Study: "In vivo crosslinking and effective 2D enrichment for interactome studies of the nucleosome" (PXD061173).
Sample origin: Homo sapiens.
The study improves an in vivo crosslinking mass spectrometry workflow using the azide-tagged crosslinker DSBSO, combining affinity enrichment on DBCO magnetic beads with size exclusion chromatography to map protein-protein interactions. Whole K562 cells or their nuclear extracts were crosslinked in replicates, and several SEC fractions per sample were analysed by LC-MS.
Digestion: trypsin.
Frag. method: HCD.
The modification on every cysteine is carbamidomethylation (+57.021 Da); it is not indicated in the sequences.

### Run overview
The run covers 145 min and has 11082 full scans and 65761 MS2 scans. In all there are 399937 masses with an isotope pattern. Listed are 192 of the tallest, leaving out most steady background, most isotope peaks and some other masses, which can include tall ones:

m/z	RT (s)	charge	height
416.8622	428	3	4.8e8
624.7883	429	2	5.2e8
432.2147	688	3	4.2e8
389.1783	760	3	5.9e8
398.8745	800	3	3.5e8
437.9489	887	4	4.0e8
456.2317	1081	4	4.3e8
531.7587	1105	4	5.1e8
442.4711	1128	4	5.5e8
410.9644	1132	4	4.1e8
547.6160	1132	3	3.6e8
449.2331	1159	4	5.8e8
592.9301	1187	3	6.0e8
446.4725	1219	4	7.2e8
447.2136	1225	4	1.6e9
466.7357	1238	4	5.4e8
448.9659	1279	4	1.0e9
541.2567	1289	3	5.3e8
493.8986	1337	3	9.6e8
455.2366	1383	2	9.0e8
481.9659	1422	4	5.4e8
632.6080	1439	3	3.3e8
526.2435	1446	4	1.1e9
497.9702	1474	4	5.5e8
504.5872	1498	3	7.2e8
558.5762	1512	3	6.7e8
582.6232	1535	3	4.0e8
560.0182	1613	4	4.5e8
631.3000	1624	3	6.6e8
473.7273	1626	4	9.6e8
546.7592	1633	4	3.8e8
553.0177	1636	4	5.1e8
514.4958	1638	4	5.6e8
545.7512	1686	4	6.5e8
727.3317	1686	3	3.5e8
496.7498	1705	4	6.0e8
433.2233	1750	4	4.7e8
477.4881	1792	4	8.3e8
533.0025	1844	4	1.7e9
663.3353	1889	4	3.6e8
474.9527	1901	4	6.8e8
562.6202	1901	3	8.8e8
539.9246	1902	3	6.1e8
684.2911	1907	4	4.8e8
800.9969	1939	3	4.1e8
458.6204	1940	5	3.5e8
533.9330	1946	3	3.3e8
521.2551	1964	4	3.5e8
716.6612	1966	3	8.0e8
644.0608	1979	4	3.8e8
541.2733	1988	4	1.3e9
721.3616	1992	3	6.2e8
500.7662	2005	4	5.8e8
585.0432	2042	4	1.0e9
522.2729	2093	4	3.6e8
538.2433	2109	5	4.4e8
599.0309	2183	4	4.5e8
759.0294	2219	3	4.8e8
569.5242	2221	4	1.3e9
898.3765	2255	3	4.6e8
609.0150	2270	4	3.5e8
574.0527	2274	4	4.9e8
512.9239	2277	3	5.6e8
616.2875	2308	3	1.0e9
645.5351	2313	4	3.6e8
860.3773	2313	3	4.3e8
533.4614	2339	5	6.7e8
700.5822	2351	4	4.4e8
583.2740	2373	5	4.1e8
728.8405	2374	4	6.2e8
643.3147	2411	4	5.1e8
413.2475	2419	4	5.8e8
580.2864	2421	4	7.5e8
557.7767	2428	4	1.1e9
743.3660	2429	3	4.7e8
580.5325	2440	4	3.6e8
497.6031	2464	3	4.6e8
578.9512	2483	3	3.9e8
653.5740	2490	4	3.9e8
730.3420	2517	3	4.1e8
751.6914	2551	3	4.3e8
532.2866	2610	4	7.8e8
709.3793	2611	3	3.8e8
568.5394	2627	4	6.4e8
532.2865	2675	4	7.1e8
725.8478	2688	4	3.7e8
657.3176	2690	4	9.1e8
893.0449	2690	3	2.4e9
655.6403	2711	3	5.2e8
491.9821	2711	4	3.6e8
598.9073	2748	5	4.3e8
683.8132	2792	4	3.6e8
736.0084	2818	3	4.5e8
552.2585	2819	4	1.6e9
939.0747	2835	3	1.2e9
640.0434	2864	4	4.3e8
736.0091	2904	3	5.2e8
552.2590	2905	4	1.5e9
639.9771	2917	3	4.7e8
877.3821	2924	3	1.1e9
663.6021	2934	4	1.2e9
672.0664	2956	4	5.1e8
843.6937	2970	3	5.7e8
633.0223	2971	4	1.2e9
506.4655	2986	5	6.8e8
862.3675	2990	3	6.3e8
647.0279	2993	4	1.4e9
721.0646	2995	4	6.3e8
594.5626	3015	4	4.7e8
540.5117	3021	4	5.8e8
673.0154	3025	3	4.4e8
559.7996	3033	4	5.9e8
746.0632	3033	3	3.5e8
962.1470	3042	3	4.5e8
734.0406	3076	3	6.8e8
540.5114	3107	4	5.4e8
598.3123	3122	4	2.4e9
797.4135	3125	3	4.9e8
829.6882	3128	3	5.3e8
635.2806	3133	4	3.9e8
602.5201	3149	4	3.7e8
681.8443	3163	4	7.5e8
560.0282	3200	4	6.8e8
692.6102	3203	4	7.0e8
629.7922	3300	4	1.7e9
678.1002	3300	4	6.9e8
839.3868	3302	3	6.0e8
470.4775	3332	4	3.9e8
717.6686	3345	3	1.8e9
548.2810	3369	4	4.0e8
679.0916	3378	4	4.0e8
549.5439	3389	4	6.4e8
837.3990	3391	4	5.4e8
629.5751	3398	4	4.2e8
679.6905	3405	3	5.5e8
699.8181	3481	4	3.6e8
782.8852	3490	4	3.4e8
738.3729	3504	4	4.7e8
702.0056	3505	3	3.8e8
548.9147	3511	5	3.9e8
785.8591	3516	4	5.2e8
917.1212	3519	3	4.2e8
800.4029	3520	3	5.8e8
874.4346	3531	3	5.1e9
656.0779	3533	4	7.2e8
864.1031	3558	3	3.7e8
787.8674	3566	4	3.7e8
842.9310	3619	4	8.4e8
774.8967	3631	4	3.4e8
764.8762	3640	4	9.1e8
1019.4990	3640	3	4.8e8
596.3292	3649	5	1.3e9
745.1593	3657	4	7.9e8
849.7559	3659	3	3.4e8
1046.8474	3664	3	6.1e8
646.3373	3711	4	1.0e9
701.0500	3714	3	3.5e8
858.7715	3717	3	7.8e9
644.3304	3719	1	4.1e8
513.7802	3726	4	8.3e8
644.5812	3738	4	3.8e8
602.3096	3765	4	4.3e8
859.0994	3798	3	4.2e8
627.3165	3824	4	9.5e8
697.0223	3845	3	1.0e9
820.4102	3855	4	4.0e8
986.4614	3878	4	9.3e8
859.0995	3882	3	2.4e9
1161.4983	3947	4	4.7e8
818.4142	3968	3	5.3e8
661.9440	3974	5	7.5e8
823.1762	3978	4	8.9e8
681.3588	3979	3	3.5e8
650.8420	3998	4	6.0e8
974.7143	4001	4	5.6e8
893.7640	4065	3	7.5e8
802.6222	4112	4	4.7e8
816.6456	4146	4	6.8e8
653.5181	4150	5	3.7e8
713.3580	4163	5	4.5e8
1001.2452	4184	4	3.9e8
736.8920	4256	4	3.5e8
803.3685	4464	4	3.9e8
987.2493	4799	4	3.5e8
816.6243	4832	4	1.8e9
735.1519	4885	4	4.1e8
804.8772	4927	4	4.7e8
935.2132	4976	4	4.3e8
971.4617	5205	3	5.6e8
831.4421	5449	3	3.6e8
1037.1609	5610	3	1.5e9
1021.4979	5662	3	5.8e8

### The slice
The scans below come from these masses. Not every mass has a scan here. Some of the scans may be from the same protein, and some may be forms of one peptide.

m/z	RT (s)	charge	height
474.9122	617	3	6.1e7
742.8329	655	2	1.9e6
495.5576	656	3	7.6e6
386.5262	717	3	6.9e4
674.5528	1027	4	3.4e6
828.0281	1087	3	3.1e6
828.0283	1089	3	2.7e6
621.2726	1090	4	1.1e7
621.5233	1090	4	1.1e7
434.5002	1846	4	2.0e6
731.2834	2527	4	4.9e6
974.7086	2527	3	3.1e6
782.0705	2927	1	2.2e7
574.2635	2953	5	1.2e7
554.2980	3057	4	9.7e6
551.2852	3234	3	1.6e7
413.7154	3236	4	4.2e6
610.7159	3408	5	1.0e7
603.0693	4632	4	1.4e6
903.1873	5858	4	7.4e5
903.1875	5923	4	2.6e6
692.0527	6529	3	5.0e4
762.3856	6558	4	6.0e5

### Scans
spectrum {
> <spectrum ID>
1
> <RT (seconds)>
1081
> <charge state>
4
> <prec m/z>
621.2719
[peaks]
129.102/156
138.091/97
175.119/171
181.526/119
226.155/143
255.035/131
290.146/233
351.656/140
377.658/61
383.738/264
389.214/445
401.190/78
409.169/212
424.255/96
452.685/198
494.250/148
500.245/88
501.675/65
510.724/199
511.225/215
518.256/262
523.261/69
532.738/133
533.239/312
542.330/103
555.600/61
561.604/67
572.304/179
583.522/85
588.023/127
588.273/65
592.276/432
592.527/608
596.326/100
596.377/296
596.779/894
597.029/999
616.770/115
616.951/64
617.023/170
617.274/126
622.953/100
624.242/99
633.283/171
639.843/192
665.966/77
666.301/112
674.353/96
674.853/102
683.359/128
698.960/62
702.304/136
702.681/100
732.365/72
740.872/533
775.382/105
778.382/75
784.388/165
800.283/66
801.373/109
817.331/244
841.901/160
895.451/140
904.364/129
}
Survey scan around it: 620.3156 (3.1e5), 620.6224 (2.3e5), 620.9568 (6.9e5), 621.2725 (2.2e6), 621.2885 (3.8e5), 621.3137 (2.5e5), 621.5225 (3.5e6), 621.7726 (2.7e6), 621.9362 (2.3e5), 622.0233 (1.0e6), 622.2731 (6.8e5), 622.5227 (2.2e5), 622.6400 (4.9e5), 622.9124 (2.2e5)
Interpretation: KPKPERPPSSSSSDSDS(+79.97)DEVDR
Probability: 99%
Source protein: Hepatoma-derived growth factor-related protein 2 (HDGFL2, Q7Z4V5)
Peak assignments: 175.119: y(1), 226.155: b(2), 290.146: y(2), 351.656: y(6)-H3PO4^2, 389.214: y(3), 409.169: y(7)-H3PO4^2, 452.685: y(8)-H3PO4^2, 494.250: b(14)^3, 500.245: y(4)-H2O, 501.675: y(8)^2, 518.256: y(4), 523.261: b(15)^3, 561.604: b(16)^3, 596.326: b(11)^2, 596.779: precursor-H3PO4^4, 597.029: precursor-H3PO4^4 M+1, 616.770: precursor-H2O^4, 617.023: precursor-H2O^4 M+1, 617.274: b(17)^3, 633.283: y(5), 639.843: b(12)^2, 674.353: b(13)-H2O^2, 674.853: b(13)-H2O^2 M+1, 683.359: b(13)^2, 702.304: y(6)-H3PO4, 732.365: b(14)-NH3^2, 740.872: b(14)^2, 775.382: b(15)-H2O^2, 784.388: b(15)^2, 800.283: y(6), 817.331: y(7)-H3PO4, 841.901: b(16)^2, 904.364: y(8)-H3PO4

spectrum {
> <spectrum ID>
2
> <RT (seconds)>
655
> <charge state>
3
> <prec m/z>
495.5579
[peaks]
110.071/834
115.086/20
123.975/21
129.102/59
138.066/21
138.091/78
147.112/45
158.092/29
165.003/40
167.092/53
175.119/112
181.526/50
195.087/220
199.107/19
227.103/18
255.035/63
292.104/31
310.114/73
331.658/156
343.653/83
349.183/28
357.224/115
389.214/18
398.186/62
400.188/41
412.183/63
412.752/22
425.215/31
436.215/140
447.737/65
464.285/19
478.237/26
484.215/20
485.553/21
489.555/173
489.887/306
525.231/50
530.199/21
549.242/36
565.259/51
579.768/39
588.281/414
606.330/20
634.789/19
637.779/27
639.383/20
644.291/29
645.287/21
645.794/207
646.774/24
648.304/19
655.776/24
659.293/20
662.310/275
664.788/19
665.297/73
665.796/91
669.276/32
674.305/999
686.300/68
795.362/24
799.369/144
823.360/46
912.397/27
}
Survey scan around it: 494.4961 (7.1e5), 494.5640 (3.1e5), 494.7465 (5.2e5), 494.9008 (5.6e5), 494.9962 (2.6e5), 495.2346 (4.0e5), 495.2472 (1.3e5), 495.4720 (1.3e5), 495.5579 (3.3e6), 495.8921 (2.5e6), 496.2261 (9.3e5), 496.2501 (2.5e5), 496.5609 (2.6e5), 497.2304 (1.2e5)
Interpretation: HGDGYRHPESSSR
Probability: 99%
Source protein: ATP-dependent RNA helicase DDX42 (DDX42, Q86XP3)
Peak assignments: 110.071: Imm-H, 158.092: y(1)-NH3, 167.092: a(2), 175.119: y(1), 195.087: b(2), 199.107: int PE-CO, 227.103: int PE, 292.104: b(3)-H2O, 310.114: b(3), 331.658: y(6)^2, 343.653: b(6)^2, 349.183: y(3), 400.188: y(7)^2, 412.183: b(7)^2, 436.215: y(4), 478.237: y(8)^2, 489.555: precursor-H2O^3, 489.887: precursor-NH3^3, 525.231: b(9)^2, 530.199: b(5), 565.259: y(5), 579.768: y(10)-NH3^2, 588.281: y(10)^2, 645.287: y(6)-NH3, 645.794: y(11)^2, 646.774: b(12)-H2O^2, 655.776: b(12)^2, 662.310: y(6), 665.297: y(12)-H2O^2, 665.796: y(12)-NH3^2, 669.276: b(6)-NH3, 674.305: y(12)^2, 686.300: b(6), 795.362: a(7), 799.369: y(7), 823.360: b(7)

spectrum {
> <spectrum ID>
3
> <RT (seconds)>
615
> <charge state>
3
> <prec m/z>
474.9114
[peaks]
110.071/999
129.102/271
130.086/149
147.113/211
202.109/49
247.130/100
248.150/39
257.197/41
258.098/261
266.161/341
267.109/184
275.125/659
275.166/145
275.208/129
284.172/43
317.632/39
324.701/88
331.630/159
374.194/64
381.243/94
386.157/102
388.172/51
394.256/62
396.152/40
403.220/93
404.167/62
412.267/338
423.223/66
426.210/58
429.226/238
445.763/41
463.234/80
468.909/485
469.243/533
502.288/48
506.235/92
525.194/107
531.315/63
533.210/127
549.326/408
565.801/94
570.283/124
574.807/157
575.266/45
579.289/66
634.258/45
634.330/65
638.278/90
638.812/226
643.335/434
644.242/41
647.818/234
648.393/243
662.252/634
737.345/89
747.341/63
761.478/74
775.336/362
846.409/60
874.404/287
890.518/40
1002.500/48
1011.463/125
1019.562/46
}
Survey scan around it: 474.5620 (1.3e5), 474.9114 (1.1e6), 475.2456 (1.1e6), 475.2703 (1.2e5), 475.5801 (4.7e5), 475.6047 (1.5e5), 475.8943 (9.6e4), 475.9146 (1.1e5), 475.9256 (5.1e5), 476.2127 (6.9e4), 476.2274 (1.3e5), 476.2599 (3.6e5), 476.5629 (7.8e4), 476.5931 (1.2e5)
Interpretation: HHEEEIVHHKK
Probability: 99%
Source protein: ATPase inhibitor, mitochondrial (ATP5IF1, Q9UII2)
Peak assignments: 110.071: Imm-H, 129.102: y(1)-H2O, 130.086: y(1)-NH3, 147.113: y(1), 247.130: a(2), 257.197: y(2)-H2O, 266.161: int HK, 267.109: b(4)^2, 275.125: b(2), 275.166: y(4)^2, 275.208: y(2), 324.701: y(5)^2, 331.630: b(5)^2, 374.194: int VHH, 381.243: y(6)^2, 386.157: b(3)-H2O, 388.172: b(6)^2, 394.256: y(3)-H2O, 396.152: int HEE, 403.220: int HHK, 404.167: b(3), 412.267: y(3), 429.226: y(10)^3, 445.763: y(7)^2, 468.909: precursor-H2O^3, 469.243: precursor-H2O^3 M+1, 502.288: int VHHK, 506.235: b(8)^2, 525.194: int HEEE, 531.315: y(4)-H2O, 533.210: b(4), 549.326: y(4), 565.801: y(9)-H2O^2, 574.807: y(9)^2, 634.258: a(5), 634.330: y(10)-H2O^2, 638.812: b(10)^2, 643.335: y(10)^2, 644.242: b(5)-H2O, 648.393: y(5), 662.252: b(5), 747.341: a(6), 761.478: y(6), 775.336: b(6), 846.409: a(7), 874.404: b(7), 890.518: y(7), 1011.463: b(8), 1019.562: y(8)

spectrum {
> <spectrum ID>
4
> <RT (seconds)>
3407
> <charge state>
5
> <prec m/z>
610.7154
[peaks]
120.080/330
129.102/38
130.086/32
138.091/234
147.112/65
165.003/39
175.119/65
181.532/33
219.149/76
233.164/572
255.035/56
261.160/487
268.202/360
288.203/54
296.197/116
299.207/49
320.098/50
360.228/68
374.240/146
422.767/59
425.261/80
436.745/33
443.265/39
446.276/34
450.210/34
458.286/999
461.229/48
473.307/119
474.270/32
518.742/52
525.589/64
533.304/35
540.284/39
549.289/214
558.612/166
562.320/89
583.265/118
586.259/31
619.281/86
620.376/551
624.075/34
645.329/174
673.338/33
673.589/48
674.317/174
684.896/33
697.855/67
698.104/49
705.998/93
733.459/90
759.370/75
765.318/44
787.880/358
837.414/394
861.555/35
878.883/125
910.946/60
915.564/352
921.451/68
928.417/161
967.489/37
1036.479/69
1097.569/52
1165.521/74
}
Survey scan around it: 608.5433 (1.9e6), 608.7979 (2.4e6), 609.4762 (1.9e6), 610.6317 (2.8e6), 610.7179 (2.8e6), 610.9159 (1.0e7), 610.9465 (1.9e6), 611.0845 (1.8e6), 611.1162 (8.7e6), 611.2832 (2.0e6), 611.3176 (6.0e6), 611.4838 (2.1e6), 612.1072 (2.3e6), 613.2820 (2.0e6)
Interpretation: no confident match

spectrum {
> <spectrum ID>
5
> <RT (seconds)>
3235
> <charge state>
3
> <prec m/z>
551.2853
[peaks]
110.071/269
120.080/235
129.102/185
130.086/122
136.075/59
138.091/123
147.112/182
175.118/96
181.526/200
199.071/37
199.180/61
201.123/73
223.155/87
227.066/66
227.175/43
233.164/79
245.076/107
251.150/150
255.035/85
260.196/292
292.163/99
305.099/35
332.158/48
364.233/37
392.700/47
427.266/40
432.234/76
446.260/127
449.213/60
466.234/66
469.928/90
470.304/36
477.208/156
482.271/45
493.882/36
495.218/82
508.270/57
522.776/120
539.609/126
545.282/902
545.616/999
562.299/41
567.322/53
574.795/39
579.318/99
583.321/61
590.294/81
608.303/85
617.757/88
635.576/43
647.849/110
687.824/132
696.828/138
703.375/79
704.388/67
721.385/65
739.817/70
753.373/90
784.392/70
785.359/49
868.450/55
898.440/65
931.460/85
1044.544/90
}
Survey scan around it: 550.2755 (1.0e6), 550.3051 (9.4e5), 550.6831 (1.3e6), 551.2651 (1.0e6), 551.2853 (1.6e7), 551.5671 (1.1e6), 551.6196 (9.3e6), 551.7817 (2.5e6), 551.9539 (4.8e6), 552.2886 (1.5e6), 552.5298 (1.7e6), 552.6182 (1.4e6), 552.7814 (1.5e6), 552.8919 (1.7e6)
Interpretation: EDLHILFSNHGEIK
Probability: 99%
Source protein: Lupus La protein (SSB, P05455)
Peak assignments: 110.071: Imm-H, 120.080: Imm-F, 129.102: y(1)-H2O, 130.086: y(1)-NH3, 147.112: y(1), 199.180: int IL-CO, 223.155: int LH-CO, 227.066: b(2)-H2O, 227.175: int IL, 245.076: b(2), 251.150: int LH, 260.196: y(2), 292.163: y(5)^2, 364.233: int LHI, 392.700: y(7)^2, 432.234: y(11)^3, 446.260: y(4), 466.234: y(8)^2, 469.928: y(12)^3, 477.208: b(4)-H2O, 495.218: b(4), 508.270: y(13)^3, 522.776: y(9)^2, 545.282: precursor-H2O^3, 545.616: precursor-H2O^3 M+1, 579.318: y(10)^2, 583.321: y(5), 590.294: b(5)-H2O, 608.303: b(5), 647.849: y(11)^2, 687.824: b(12)-H2O^2, 696.828: b(12)^2, 703.375: b(6)-H2O, 704.388: y(12)^2, 721.385: b(6), 753.373: b(13)^2, 784.392: y(7), 868.450: b(7), 931.460: y(8), 1044.544: y(9)

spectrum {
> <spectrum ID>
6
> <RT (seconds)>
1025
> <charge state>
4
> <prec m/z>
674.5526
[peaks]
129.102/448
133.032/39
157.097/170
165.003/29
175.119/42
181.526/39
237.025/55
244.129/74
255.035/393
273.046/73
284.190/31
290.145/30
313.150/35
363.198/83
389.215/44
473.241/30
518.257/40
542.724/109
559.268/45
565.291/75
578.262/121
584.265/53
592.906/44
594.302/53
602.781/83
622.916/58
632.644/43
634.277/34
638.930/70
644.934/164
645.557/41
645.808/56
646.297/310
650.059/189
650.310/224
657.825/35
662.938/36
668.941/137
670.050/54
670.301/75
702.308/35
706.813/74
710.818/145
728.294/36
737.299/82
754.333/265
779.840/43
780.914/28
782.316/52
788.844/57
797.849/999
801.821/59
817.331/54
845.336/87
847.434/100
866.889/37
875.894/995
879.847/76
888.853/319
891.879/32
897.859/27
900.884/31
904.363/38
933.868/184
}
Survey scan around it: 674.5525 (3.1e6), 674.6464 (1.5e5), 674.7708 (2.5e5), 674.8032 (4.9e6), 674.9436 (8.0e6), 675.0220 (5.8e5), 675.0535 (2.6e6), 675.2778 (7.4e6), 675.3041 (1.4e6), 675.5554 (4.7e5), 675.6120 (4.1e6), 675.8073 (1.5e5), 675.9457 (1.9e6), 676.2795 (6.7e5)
Compared with scan 1, the neutral mass is about 213.12 Da heavier. The peaks in common include that scan's y(1), y(2), y(3) and y(4). Shifted by that mass, divided by the ion's charge: that scan's b(14)^2 to 847.434 (b(16)^2 here), b(14)^3 to 565.291 (b(16)^3 here), b(15)^3 to 594.302 (b(17)^3 here), b(16)^3 to 632.644 (b(18)^3 here).
Interpretation: GRKPKPERPPSSSSSDSDS(+79.97)DEVDR
Probability: 70%
Source protein: Hepatoma-derived growth factor-related protein 2 (HDGFL2, Q7Z4V5), if the peptide is right
Peak assignments: 175.119: y(1), 284.190: b(5)^2, 290.145: y(2), 389.215: y(3), 518.257: y(4), 565.291: b(16)^3, 594.302: b(17)^3, 632.644: b(18)^3, 650.059: precursor-H3PO4^4, 650.310: precursor-H3PO4^4 M+1, 670.050: precursor-H2O^4, 670.301: precursor-NH3^4, 702.308: y(6)-H3PO4, 780.914: b(15)-H2O^2, 817.331: y(7)-H3PO4, 847.434: b(16)^2, 904.363: y(8)-H3PO4

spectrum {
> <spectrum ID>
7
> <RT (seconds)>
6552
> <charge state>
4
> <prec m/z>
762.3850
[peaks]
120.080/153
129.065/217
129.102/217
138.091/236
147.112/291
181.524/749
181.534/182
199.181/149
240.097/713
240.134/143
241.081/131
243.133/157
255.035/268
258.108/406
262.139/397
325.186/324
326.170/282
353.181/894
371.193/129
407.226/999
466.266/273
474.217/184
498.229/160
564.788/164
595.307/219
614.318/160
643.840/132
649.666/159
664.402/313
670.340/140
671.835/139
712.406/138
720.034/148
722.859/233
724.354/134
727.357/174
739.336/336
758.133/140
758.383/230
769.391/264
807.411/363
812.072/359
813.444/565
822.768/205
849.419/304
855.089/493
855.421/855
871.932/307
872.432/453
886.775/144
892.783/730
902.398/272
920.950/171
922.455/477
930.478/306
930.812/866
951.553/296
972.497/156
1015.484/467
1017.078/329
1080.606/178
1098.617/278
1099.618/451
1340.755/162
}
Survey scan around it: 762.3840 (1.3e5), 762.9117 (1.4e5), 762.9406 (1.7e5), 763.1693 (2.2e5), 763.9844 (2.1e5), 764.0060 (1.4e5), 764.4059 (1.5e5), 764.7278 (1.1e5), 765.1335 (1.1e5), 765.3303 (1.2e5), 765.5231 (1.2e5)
Interpretation: EQILEEFSKVTEGLTDVILYHQPDDK
Probability: 99%
Source protein: Heterogeneous nuclear ribonucleoprotein Q (SYNCRIP, O60506)
Peak assignments: 120.080: Imm-F, 129.102: y(1)-H2O, 147.112: y(1), 240.097: b(2)-H2O, 241.081: b(2)-NH3, 243.133: int LE, 258.108: b(2), 262.139: y(2), 353.181: b(3)-H2O, 371.193: b(3), 466.266: b(4)-H2O, 474.217: y(4), 564.788: y(9)^2, 595.307: b(5)-H2O, 614.318: y(10)^2, 643.840: b(11)-H2O^2, 671.835: y(11)^2, 720.034: y(19)^3, 724.354: b(6)-H2O, 739.336: y(6), 758.133: precursor-NH3^4, 758.383: precursor-NH3^4 M+1, 807.411: y(14)^2, 812.072: y(21)^3, 855.089: y(22)^3, 855.421: y(22)^3 M+1, 871.932: y(15)^2, 872.432: y(15)^2 M+1, 892.783: y(23)^3, 902.398: y(7), 922.455: y(16)^2, 930.478: y(24)^3, 930.812: y(24)^3 M+1, 1015.484: y(8)

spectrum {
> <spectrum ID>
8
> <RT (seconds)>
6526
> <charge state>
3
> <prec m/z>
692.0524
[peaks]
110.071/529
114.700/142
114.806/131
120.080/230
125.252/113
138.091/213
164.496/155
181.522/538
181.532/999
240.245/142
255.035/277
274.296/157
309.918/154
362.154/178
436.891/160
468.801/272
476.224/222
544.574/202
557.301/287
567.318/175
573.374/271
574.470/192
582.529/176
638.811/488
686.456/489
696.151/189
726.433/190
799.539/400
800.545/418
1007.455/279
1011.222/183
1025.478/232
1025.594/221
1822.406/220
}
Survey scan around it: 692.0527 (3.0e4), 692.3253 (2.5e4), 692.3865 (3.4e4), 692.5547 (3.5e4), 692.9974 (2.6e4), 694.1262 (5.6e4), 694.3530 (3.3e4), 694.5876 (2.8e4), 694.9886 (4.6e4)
Interpretation: (-17.03)-QNLHFTEATLHLLLTLAR
Probability: 90%
Source protein: Nucleoporin NUP188 (NUP188, Q5SRE5)
Peak assignments: 110.071: Imm-H, 120.080: Imm-F, 468.801: y(8)^2, 476.224: b(4), 573.374: y(5), 686.456: y(6), 726.433: y(13)^2, 799.539: y(7), 1007.455: b(9)-H2O, 1025.478: b(9)

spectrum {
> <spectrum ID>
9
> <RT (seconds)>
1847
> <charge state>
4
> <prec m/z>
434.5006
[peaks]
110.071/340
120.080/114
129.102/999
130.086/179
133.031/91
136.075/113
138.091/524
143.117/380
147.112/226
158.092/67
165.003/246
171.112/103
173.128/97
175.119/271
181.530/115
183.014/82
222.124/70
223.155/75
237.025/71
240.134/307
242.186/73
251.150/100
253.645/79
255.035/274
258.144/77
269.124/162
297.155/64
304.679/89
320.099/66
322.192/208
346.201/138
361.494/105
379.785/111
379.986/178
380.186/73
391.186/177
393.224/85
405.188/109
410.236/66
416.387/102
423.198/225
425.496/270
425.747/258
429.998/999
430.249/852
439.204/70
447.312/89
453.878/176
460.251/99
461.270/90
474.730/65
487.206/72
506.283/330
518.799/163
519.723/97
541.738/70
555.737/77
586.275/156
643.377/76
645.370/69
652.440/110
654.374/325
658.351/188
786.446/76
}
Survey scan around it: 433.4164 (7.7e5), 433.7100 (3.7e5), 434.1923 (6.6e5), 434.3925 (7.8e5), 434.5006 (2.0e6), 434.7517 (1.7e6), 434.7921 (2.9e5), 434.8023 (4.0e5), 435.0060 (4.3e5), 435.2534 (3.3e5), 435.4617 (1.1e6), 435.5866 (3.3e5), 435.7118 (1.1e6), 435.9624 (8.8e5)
Interpretation: EKGIGTLHLKPTANQK
Probability: 99%
Source protein: Nuclear pore complex protein Nup50 (NUP50, Q9UKX7)
Peak assignments: 110.071: Imm-H, 129.102: y(1)-H2O, 130.086: y(1)-NH3, 138.091: y(2)^2, 147.112: y(1), 240.134: b(2)-H2O, 258.144: b(2), 297.155: b(3)-H2O, 346.201: y(9)^3, 410.236: b(4)-H2O, 429.998: precursor-H2O^4, 430.249: precursor-NH3^4, 460.251: y(4), 518.799: y(9)^2, 645.370: y(12)-H2O^2, 654.374: y(12)^2, 658.351: y(6), 786.446: y(7)

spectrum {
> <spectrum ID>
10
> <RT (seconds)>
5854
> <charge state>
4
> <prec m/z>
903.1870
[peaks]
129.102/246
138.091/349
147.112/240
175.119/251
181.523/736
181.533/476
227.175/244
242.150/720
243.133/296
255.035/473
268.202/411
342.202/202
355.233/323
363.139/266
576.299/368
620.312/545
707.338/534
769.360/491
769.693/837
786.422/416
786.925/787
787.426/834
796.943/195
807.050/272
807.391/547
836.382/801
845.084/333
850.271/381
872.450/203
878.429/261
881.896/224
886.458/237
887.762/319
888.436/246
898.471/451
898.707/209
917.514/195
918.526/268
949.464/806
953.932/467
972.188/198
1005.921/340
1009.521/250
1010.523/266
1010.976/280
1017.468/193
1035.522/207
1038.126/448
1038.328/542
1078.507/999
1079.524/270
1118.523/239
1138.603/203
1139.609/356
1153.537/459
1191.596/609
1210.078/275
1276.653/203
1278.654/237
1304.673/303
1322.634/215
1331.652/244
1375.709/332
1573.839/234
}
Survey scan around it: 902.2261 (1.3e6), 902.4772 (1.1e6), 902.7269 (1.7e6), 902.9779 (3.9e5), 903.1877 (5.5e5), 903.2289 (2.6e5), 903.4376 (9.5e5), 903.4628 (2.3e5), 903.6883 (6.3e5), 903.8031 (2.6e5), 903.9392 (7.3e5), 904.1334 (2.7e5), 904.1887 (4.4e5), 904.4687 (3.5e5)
Interpretation: AKIVKPNGEKPDEFES(+79.97)GISQALLELEMNSDLK
Probability: 55%
Alternatives: AKIVKPNGEKPDEFESGIS(+79.97)QALLELEMNSDLK (35%)
The peaks do not settle the modification site.
Source protein: Small ribosomal subunit protein eS7 (RPS7, P62081)
Peak assignments for the leading candidate: 129.102: y(1)-H2O, 147.112: y(1), 576.299: y(5), 707.338: y(6), 769.360: b(21)^3, 769.693: b(21)^3 M+1, 836.382: y(7), 872.450: y(16)-NH3^2, 887.762: b(24)^3, 898.707: precursor-H2O^4, 949.464: y(8), 953.932: b(17)^2, 1078.507: y(9), 1153.537: b(21)^2, 1191.596: y(10), 1210.078: b(22)^2, 1304.673: y(11), 1322.634: b(24)-NH3^2, 1375.709: y(12)

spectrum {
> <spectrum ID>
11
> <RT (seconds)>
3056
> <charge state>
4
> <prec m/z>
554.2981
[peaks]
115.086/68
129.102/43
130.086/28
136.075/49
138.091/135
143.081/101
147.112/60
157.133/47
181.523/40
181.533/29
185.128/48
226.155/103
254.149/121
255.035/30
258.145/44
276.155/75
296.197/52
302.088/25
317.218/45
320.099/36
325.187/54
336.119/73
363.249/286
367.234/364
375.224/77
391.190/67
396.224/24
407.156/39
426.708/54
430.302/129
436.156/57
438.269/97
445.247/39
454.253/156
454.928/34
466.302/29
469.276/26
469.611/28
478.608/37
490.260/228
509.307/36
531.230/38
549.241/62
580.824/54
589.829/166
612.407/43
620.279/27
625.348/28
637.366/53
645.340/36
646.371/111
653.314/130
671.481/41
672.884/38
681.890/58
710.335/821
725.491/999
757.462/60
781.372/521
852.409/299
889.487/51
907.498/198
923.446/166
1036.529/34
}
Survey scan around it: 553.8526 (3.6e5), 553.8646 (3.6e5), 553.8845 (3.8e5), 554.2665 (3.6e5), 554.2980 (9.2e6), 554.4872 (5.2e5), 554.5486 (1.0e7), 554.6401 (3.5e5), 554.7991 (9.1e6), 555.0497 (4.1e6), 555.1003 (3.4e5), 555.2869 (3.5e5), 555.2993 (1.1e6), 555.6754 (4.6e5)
Interpretation: VGMS(+79.97)LVALKKALAAAGYDVEK
Probability: 70%
Source protein: Histone H1t (H1-6, P22492), if the peptide is right
Peak assignments: 115.086: int AA-CO, 129.102: a(2), 130.086: y(1)-NH3, 136.075: Imm-Y, 143.081: int AA, 147.112: y(1), 157.133: int AL-CO, 185.128: int AL, 258.145: y(2)-H2O, 276.155: y(2), 336.119: int GYD, 375.224: y(3), 391.190: y(7)^2, 407.156: int AGYD, 426.708: y(8)^2, 454.928: b(13)^3, 478.608: b(14)^3, 653.314: y(5), 710.335: y(6), 781.372: y(7), 852.409: y(8), 923.446: y(9), 1036.529: y(10)

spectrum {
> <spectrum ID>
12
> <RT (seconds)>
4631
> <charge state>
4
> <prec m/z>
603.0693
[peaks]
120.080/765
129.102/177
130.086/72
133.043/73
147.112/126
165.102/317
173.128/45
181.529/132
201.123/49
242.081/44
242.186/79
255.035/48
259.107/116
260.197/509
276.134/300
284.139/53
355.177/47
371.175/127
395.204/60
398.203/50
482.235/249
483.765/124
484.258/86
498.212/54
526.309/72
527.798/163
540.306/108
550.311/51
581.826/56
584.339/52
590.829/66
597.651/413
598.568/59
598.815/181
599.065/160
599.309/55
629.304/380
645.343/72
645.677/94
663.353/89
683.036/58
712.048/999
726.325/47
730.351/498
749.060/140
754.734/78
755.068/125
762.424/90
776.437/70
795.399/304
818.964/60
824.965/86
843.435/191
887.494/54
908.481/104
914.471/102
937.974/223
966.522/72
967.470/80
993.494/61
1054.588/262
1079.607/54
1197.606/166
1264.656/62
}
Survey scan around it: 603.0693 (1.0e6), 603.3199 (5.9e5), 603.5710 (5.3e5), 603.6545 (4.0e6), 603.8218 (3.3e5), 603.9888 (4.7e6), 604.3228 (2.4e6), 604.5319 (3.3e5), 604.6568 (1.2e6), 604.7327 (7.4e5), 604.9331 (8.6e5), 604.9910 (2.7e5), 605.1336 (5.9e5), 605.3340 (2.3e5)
Interpretation: FQSLCHLDLQLPSLRPEDLK
Probability: 99%
Source protein: Zinc finger C3HC-type protein 1 (ZC3HC1, Q86WB0)
Peak assignments: 120.080: Imm-F, 129.102: y(1)-H2O, 130.086: y(1)-NH3, 133.043: Imm-C(cam), 147.112: y(1), 173.128: int SL-CO, 201.123: int SL, 242.186: y(2)-H2O, 259.107: b(2)-NH3, 260.197: y(2), 276.134: b(2), 498.212: int SLCH, 527.798: y(9)^2, 584.339: y(10)^2, 598.568: precursor-H2O^4, 598.815: precursor-NH3^4, 599.065: precursor-NH3^4 M+1, 645.343: y(16)^3, 645.677: y(16)^3 M+1, 683.036: y(17)^3, 712.048: y(18)^3, 754.734: y(19)^3, 755.068: y(19)^3 M+1, 762.424: y(13)^2, 818.964: y(14)^2, 887.494: y(15)^2, 1054.588: y(9)
Apparently also in the isolation window: CPLLKPWALTFSYGR, 3+, precursor 603.65. Ions: 371.175: b(3), 395.204: y(3), 482.235: y(4), 484.258: b(4), 629.304: y(5), 730.351: y(6), 843.435: y(7), 914.471: y(8), 966.522: b(8), 1079.607: b(9), 1197.606: y(10)

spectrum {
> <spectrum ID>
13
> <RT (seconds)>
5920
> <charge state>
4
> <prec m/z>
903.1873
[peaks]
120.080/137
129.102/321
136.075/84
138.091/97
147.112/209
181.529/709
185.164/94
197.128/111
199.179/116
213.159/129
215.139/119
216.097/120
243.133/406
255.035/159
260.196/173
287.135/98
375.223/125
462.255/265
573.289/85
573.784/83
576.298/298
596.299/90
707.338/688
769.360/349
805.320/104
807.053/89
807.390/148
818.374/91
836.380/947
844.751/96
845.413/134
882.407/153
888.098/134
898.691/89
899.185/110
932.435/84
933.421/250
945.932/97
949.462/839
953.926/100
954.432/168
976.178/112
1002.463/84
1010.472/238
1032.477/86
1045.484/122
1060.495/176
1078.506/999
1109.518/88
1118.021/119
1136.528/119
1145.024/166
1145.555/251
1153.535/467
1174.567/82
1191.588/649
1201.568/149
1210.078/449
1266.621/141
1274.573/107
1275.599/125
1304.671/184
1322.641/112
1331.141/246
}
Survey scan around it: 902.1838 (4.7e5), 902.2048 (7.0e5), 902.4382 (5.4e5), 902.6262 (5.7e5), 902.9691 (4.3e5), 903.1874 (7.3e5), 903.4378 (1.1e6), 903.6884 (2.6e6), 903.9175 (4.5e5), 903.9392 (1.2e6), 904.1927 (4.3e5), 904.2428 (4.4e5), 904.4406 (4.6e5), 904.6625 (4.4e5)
Interpretation: AKIVKPNGEKPDEFES(+79.97)GISQALLELEMNSDLK
Probability: 60%
Alternatives: AKIVKPNGEKPDEFESGIS(+79.97)QALLELEMNSDLK (30%)
The peaks do not settle the modification site.
Source protein: Small ribosomal subunit protein eS7 (RPS7, P62081)
Peak assignments for the leading candidate: 120.080: Imm-F, 129.102: y(1)-H2O, 147.112: y(1), 185.164: int IV-CO, 213.159: int IV, 215.139: int LE-CO, 216.097: int SQ, 243.133: int LE, 260.196: y(2), 287.135: int SQA, 375.223: y(3), 462.255: y(4), 576.298: y(5), 596.299: y(10)^2, 707.338: y(6), 769.360: b(21)^3, 807.053: b(22)^3, 807.390: b(22)^3 M+1, 818.374: y(7)-H2O, 836.380: y(7), 844.751: b(23)^3, 898.691: precursor-H2O^4, 932.435: y(8)-NH3, 949.462: y(8), 1045.484: b(19)-NH3^2, 1060.495: y(9)-H2O, 1078.506: y(9), 1109.518: b(20)-NH3^2, 1118.021: b(20)^2, 1145.024: b(21)-NH3^2, 1153.535: b(21)^2, 1174.567: y(10)-NH3, 1191.588: y(10), 1201.568: b(22)-NH3^2, 1210.078: b(22)^2, 1266.621: b(23)^2, 1304.671: y(11), 1322.641: b(24)-NH3^2, 1331.141: b(24)^2

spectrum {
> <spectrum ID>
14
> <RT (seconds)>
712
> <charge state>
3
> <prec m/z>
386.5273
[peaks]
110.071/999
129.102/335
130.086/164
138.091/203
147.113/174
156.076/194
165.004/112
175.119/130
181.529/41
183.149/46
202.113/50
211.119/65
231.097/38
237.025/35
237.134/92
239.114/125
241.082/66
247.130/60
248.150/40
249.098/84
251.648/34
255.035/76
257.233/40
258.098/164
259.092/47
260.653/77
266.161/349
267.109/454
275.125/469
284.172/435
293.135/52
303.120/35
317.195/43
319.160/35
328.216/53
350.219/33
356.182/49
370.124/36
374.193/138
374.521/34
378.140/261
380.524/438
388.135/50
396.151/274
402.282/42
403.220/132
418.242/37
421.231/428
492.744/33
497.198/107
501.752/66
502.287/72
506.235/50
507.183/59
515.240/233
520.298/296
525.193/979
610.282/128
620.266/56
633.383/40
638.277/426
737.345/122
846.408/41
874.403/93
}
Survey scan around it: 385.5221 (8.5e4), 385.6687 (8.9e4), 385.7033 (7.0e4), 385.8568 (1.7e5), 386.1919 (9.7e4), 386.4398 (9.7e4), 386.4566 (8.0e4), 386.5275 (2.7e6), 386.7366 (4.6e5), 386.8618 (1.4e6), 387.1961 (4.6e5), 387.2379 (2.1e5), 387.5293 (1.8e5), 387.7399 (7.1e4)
Compared with scan 3, this peptide measures about 265.15 Da lighter. Shared peaks include scan 3's y(1). Moved by the same mass, divided by the ion's charge: scan 3's b(10)^2 to 506.235 (b(8)^2 here), y(4) to 284.172 (y(2) here).
Interpretation: HEEEIVHHK
Probability: 99%
Source protein: ATPase inhibitor, mitochondrial (ATP5IF1, Q9UII2)
Peak assignments: 110.071: Imm-H, 129.102: y(1)-H2O, 130.086: y(1)-NH3, 147.113: y(1), 211.119: y(3)^2, 231.097: int EE-CO, 237.134: int VH, 239.114: a(2), 241.082: int EE-H2O, 247.130: int HH-CO, 249.098: b(2)-H2O, 259.092: int EE, 260.653: y(4)^2, 266.161: y(2)-H2O, 267.109: b(2), 275.125: int HH, 284.172: y(2), 317.195: y(5)^2, 350.219: int IVH, 370.124: int EEE-H2O, 374.193: int VHH, 378.140: b(3)-H2O, 380.524: precursor-H2O^3, 388.135: int EEE, 396.151: b(3), 403.220: y(3)-H2O, 421.231: y(3), 497.198: a(4), 501.752: y(8)-H2O^2, 502.287: y(4)-H2O, 506.235: b(8)^2, 507.183: b(4)-H2O, 520.298: y(4), 525.193: b(4), 610.282: a(5), 620.266: b(5)-H2O, 633.383: y(5), 638.277: b(5), 737.345: b(6), 846.408: a(7), 874.403: b(7)

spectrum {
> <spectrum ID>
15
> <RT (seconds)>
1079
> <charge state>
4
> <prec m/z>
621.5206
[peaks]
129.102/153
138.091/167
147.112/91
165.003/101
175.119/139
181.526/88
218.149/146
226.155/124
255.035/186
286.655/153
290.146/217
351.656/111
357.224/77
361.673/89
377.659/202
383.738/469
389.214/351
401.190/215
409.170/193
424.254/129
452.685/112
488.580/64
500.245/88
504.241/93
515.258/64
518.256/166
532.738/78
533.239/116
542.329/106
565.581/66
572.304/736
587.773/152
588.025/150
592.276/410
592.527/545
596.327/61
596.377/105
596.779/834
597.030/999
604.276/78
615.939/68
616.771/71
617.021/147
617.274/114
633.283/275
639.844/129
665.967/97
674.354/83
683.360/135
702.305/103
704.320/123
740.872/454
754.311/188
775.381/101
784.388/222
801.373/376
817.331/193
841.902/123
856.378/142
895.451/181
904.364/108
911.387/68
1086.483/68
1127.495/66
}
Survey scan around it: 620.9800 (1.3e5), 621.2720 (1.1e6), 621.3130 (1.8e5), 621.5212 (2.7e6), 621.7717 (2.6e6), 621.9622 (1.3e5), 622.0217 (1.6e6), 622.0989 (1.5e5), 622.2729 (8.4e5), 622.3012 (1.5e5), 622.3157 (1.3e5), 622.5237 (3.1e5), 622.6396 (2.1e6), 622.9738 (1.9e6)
Interpretation: KPKPERPPSSSSSDSDS(+79.97)DEVDR picked at isotope +1
Probability: 99%
Source protein: Hepatoma-derived growth factor-related protein 2 (HDGFL2, Q7Z4V5)
Peak assignments: 175.119: y(1), 226.155: b(2), 290.146: y(2), 351.656: y(6)-H3PO4^2, 389.214: y(3), 409.170: y(7)-H3PO4^2, 452.685: y(8)-H3PO4^2, 500.245: y(4)-H2O, 518.256: y(4), 596.327: b(11)^2, 596.779: precursor-H3PO4^4, 597.030: precursor-H3PO4^4 M+1, 616.771: precursor-H2O^4, 617.021: precursor-NH3^4, 617.274: b(17)^3, 633.283: y(5), 639.844: b(12)^2, 674.354: b(13)-H2O^2, 683.360: b(13)^2, 702.305: y(6)-H3PO4, 740.872: b(14)^2, 775.381: b(15)-H2O^2, 784.388: b(15)^2, 817.331: y(7)-H3PO4, 841.902: b(16)^2, 904.364: y(8)-H3PO4

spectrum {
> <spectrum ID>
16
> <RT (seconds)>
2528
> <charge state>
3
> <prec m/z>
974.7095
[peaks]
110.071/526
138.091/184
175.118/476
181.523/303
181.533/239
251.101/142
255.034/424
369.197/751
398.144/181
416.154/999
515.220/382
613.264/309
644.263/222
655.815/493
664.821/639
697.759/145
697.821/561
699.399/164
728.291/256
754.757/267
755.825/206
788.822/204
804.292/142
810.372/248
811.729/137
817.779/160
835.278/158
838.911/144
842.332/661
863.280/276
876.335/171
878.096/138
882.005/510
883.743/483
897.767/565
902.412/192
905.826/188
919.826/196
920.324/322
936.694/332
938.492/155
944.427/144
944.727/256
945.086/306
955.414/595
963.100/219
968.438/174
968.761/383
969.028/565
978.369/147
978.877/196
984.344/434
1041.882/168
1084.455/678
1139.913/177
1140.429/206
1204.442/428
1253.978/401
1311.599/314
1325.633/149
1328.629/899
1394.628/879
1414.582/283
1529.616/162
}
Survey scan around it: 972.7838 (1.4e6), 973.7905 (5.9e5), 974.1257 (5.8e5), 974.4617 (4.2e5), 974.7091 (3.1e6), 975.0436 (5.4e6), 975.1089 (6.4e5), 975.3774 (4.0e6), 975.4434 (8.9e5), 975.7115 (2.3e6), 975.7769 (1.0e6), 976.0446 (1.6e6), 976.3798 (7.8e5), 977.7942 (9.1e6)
Interpretation: DYHVECYHCEDCGLELNDEDGHR
Probability: 99%
Source protein: LIM domain-containing protein 1 (LIMD1, Q9UGP4)
Peak assignments: 110.071: Imm-H, 175.118: y(1), 251.101: a(2), 369.197: y(3), 398.144: b(3)-H2O, 416.154: b(3), 515.220: b(4), 613.264: y(5), 644.263: b(5), 728.291: y(6), 754.757: b(11)^2, 804.292: b(6), 842.332: y(7), 863.280: b(13)^2, 882.005: y(21)^3, 919.826: b(14)^2, 920.324: b(14)^2 M+1, 955.414: y(8), 969.028: precursor-NH3^3, 978.369: y(16)^2, 978.877: y(16)^2 M+1, 984.344: b(15)^2, 1084.455: y(9), 1139.913: y(18)^2, 1204.442: y(19)^2, 1253.978: y(20)^2, 1414.582: y(12), 1529.616: y(13)

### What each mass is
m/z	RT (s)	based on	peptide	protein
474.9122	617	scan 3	HHEEEIVHHKK	ATP5IF1
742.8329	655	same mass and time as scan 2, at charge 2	HGDGYRHPESSSR	DDX42
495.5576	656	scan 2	HGDGYRHPESSSR	DDX42
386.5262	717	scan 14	HEEEIVHHK	ATP5IF1
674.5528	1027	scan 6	GRKPKPERPPSSSSSDSDS(+79.97)DEVDR (uncertain)	HDGFL2, if the peptide is right
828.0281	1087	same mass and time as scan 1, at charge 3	KPKPERPPSSSSSDSDS(+79.97)DEVDR	HDGFL2
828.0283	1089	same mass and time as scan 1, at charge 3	KPKPERPPSSSSSDSDS(+79.97)DEVDR	HDGFL2
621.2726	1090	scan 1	KPKPERPPSSSSSDSDS(+79.97)DEVDR	HDGFL2
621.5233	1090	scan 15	KPKPERPPSSSSSDSDS(+79.97)DEVDR picked at isotope +1	HDGFL2
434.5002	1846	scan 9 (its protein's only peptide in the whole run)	EKGIGTLHLKPTANQK	NUP50 (rests on one peptide)
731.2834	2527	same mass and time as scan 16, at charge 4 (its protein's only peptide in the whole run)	DYHVECYHCEDCGLELNDEDGHR	LIMD1 (rests on one peptide)
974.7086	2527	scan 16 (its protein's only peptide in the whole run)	DYHVECYHCEDCGLELNDEDGHR	LIMD1 (rests on one peptide)
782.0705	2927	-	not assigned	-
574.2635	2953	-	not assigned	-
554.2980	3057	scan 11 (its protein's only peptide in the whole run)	VGMS(+79.97)LVALKKALAAAGYDVEK (uncertain)	H1-6, if the peptide is right (rests on one peptide)
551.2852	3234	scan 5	EDLHILFSNHGEIK	SSB
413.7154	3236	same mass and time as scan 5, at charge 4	EDLHILFSNHGEIK	SSB
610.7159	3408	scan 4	not assigned	-
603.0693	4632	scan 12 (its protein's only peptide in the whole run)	FQSLCHLDLQLPSLRPEDLK	ZC3HC1 (rests on one peptide)
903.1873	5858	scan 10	AKIVKPNGEKPDEFES(+79.97)GISQALLELEMNSDLK (site uncertain)	RPS7
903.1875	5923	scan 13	AKIVKPNGEKPDEFES(+79.97)GISQALLELEMNSDLK (site uncertain)	RPS7
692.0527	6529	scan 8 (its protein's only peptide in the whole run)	(-17.03)-QNLHFTEATLHLLLTLAR	NUP188 (rests on one peptide)
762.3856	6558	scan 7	EQILEEFSKVTEGLTDVILYHQPDDK	SYNCRIP

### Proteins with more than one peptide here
- Scans 3 and 14: 2 peptides of ATPase inhibitor, mitochondrial (ATP5IF1, Q9UII2). These scans cover residues 73-83 of its 106 residues.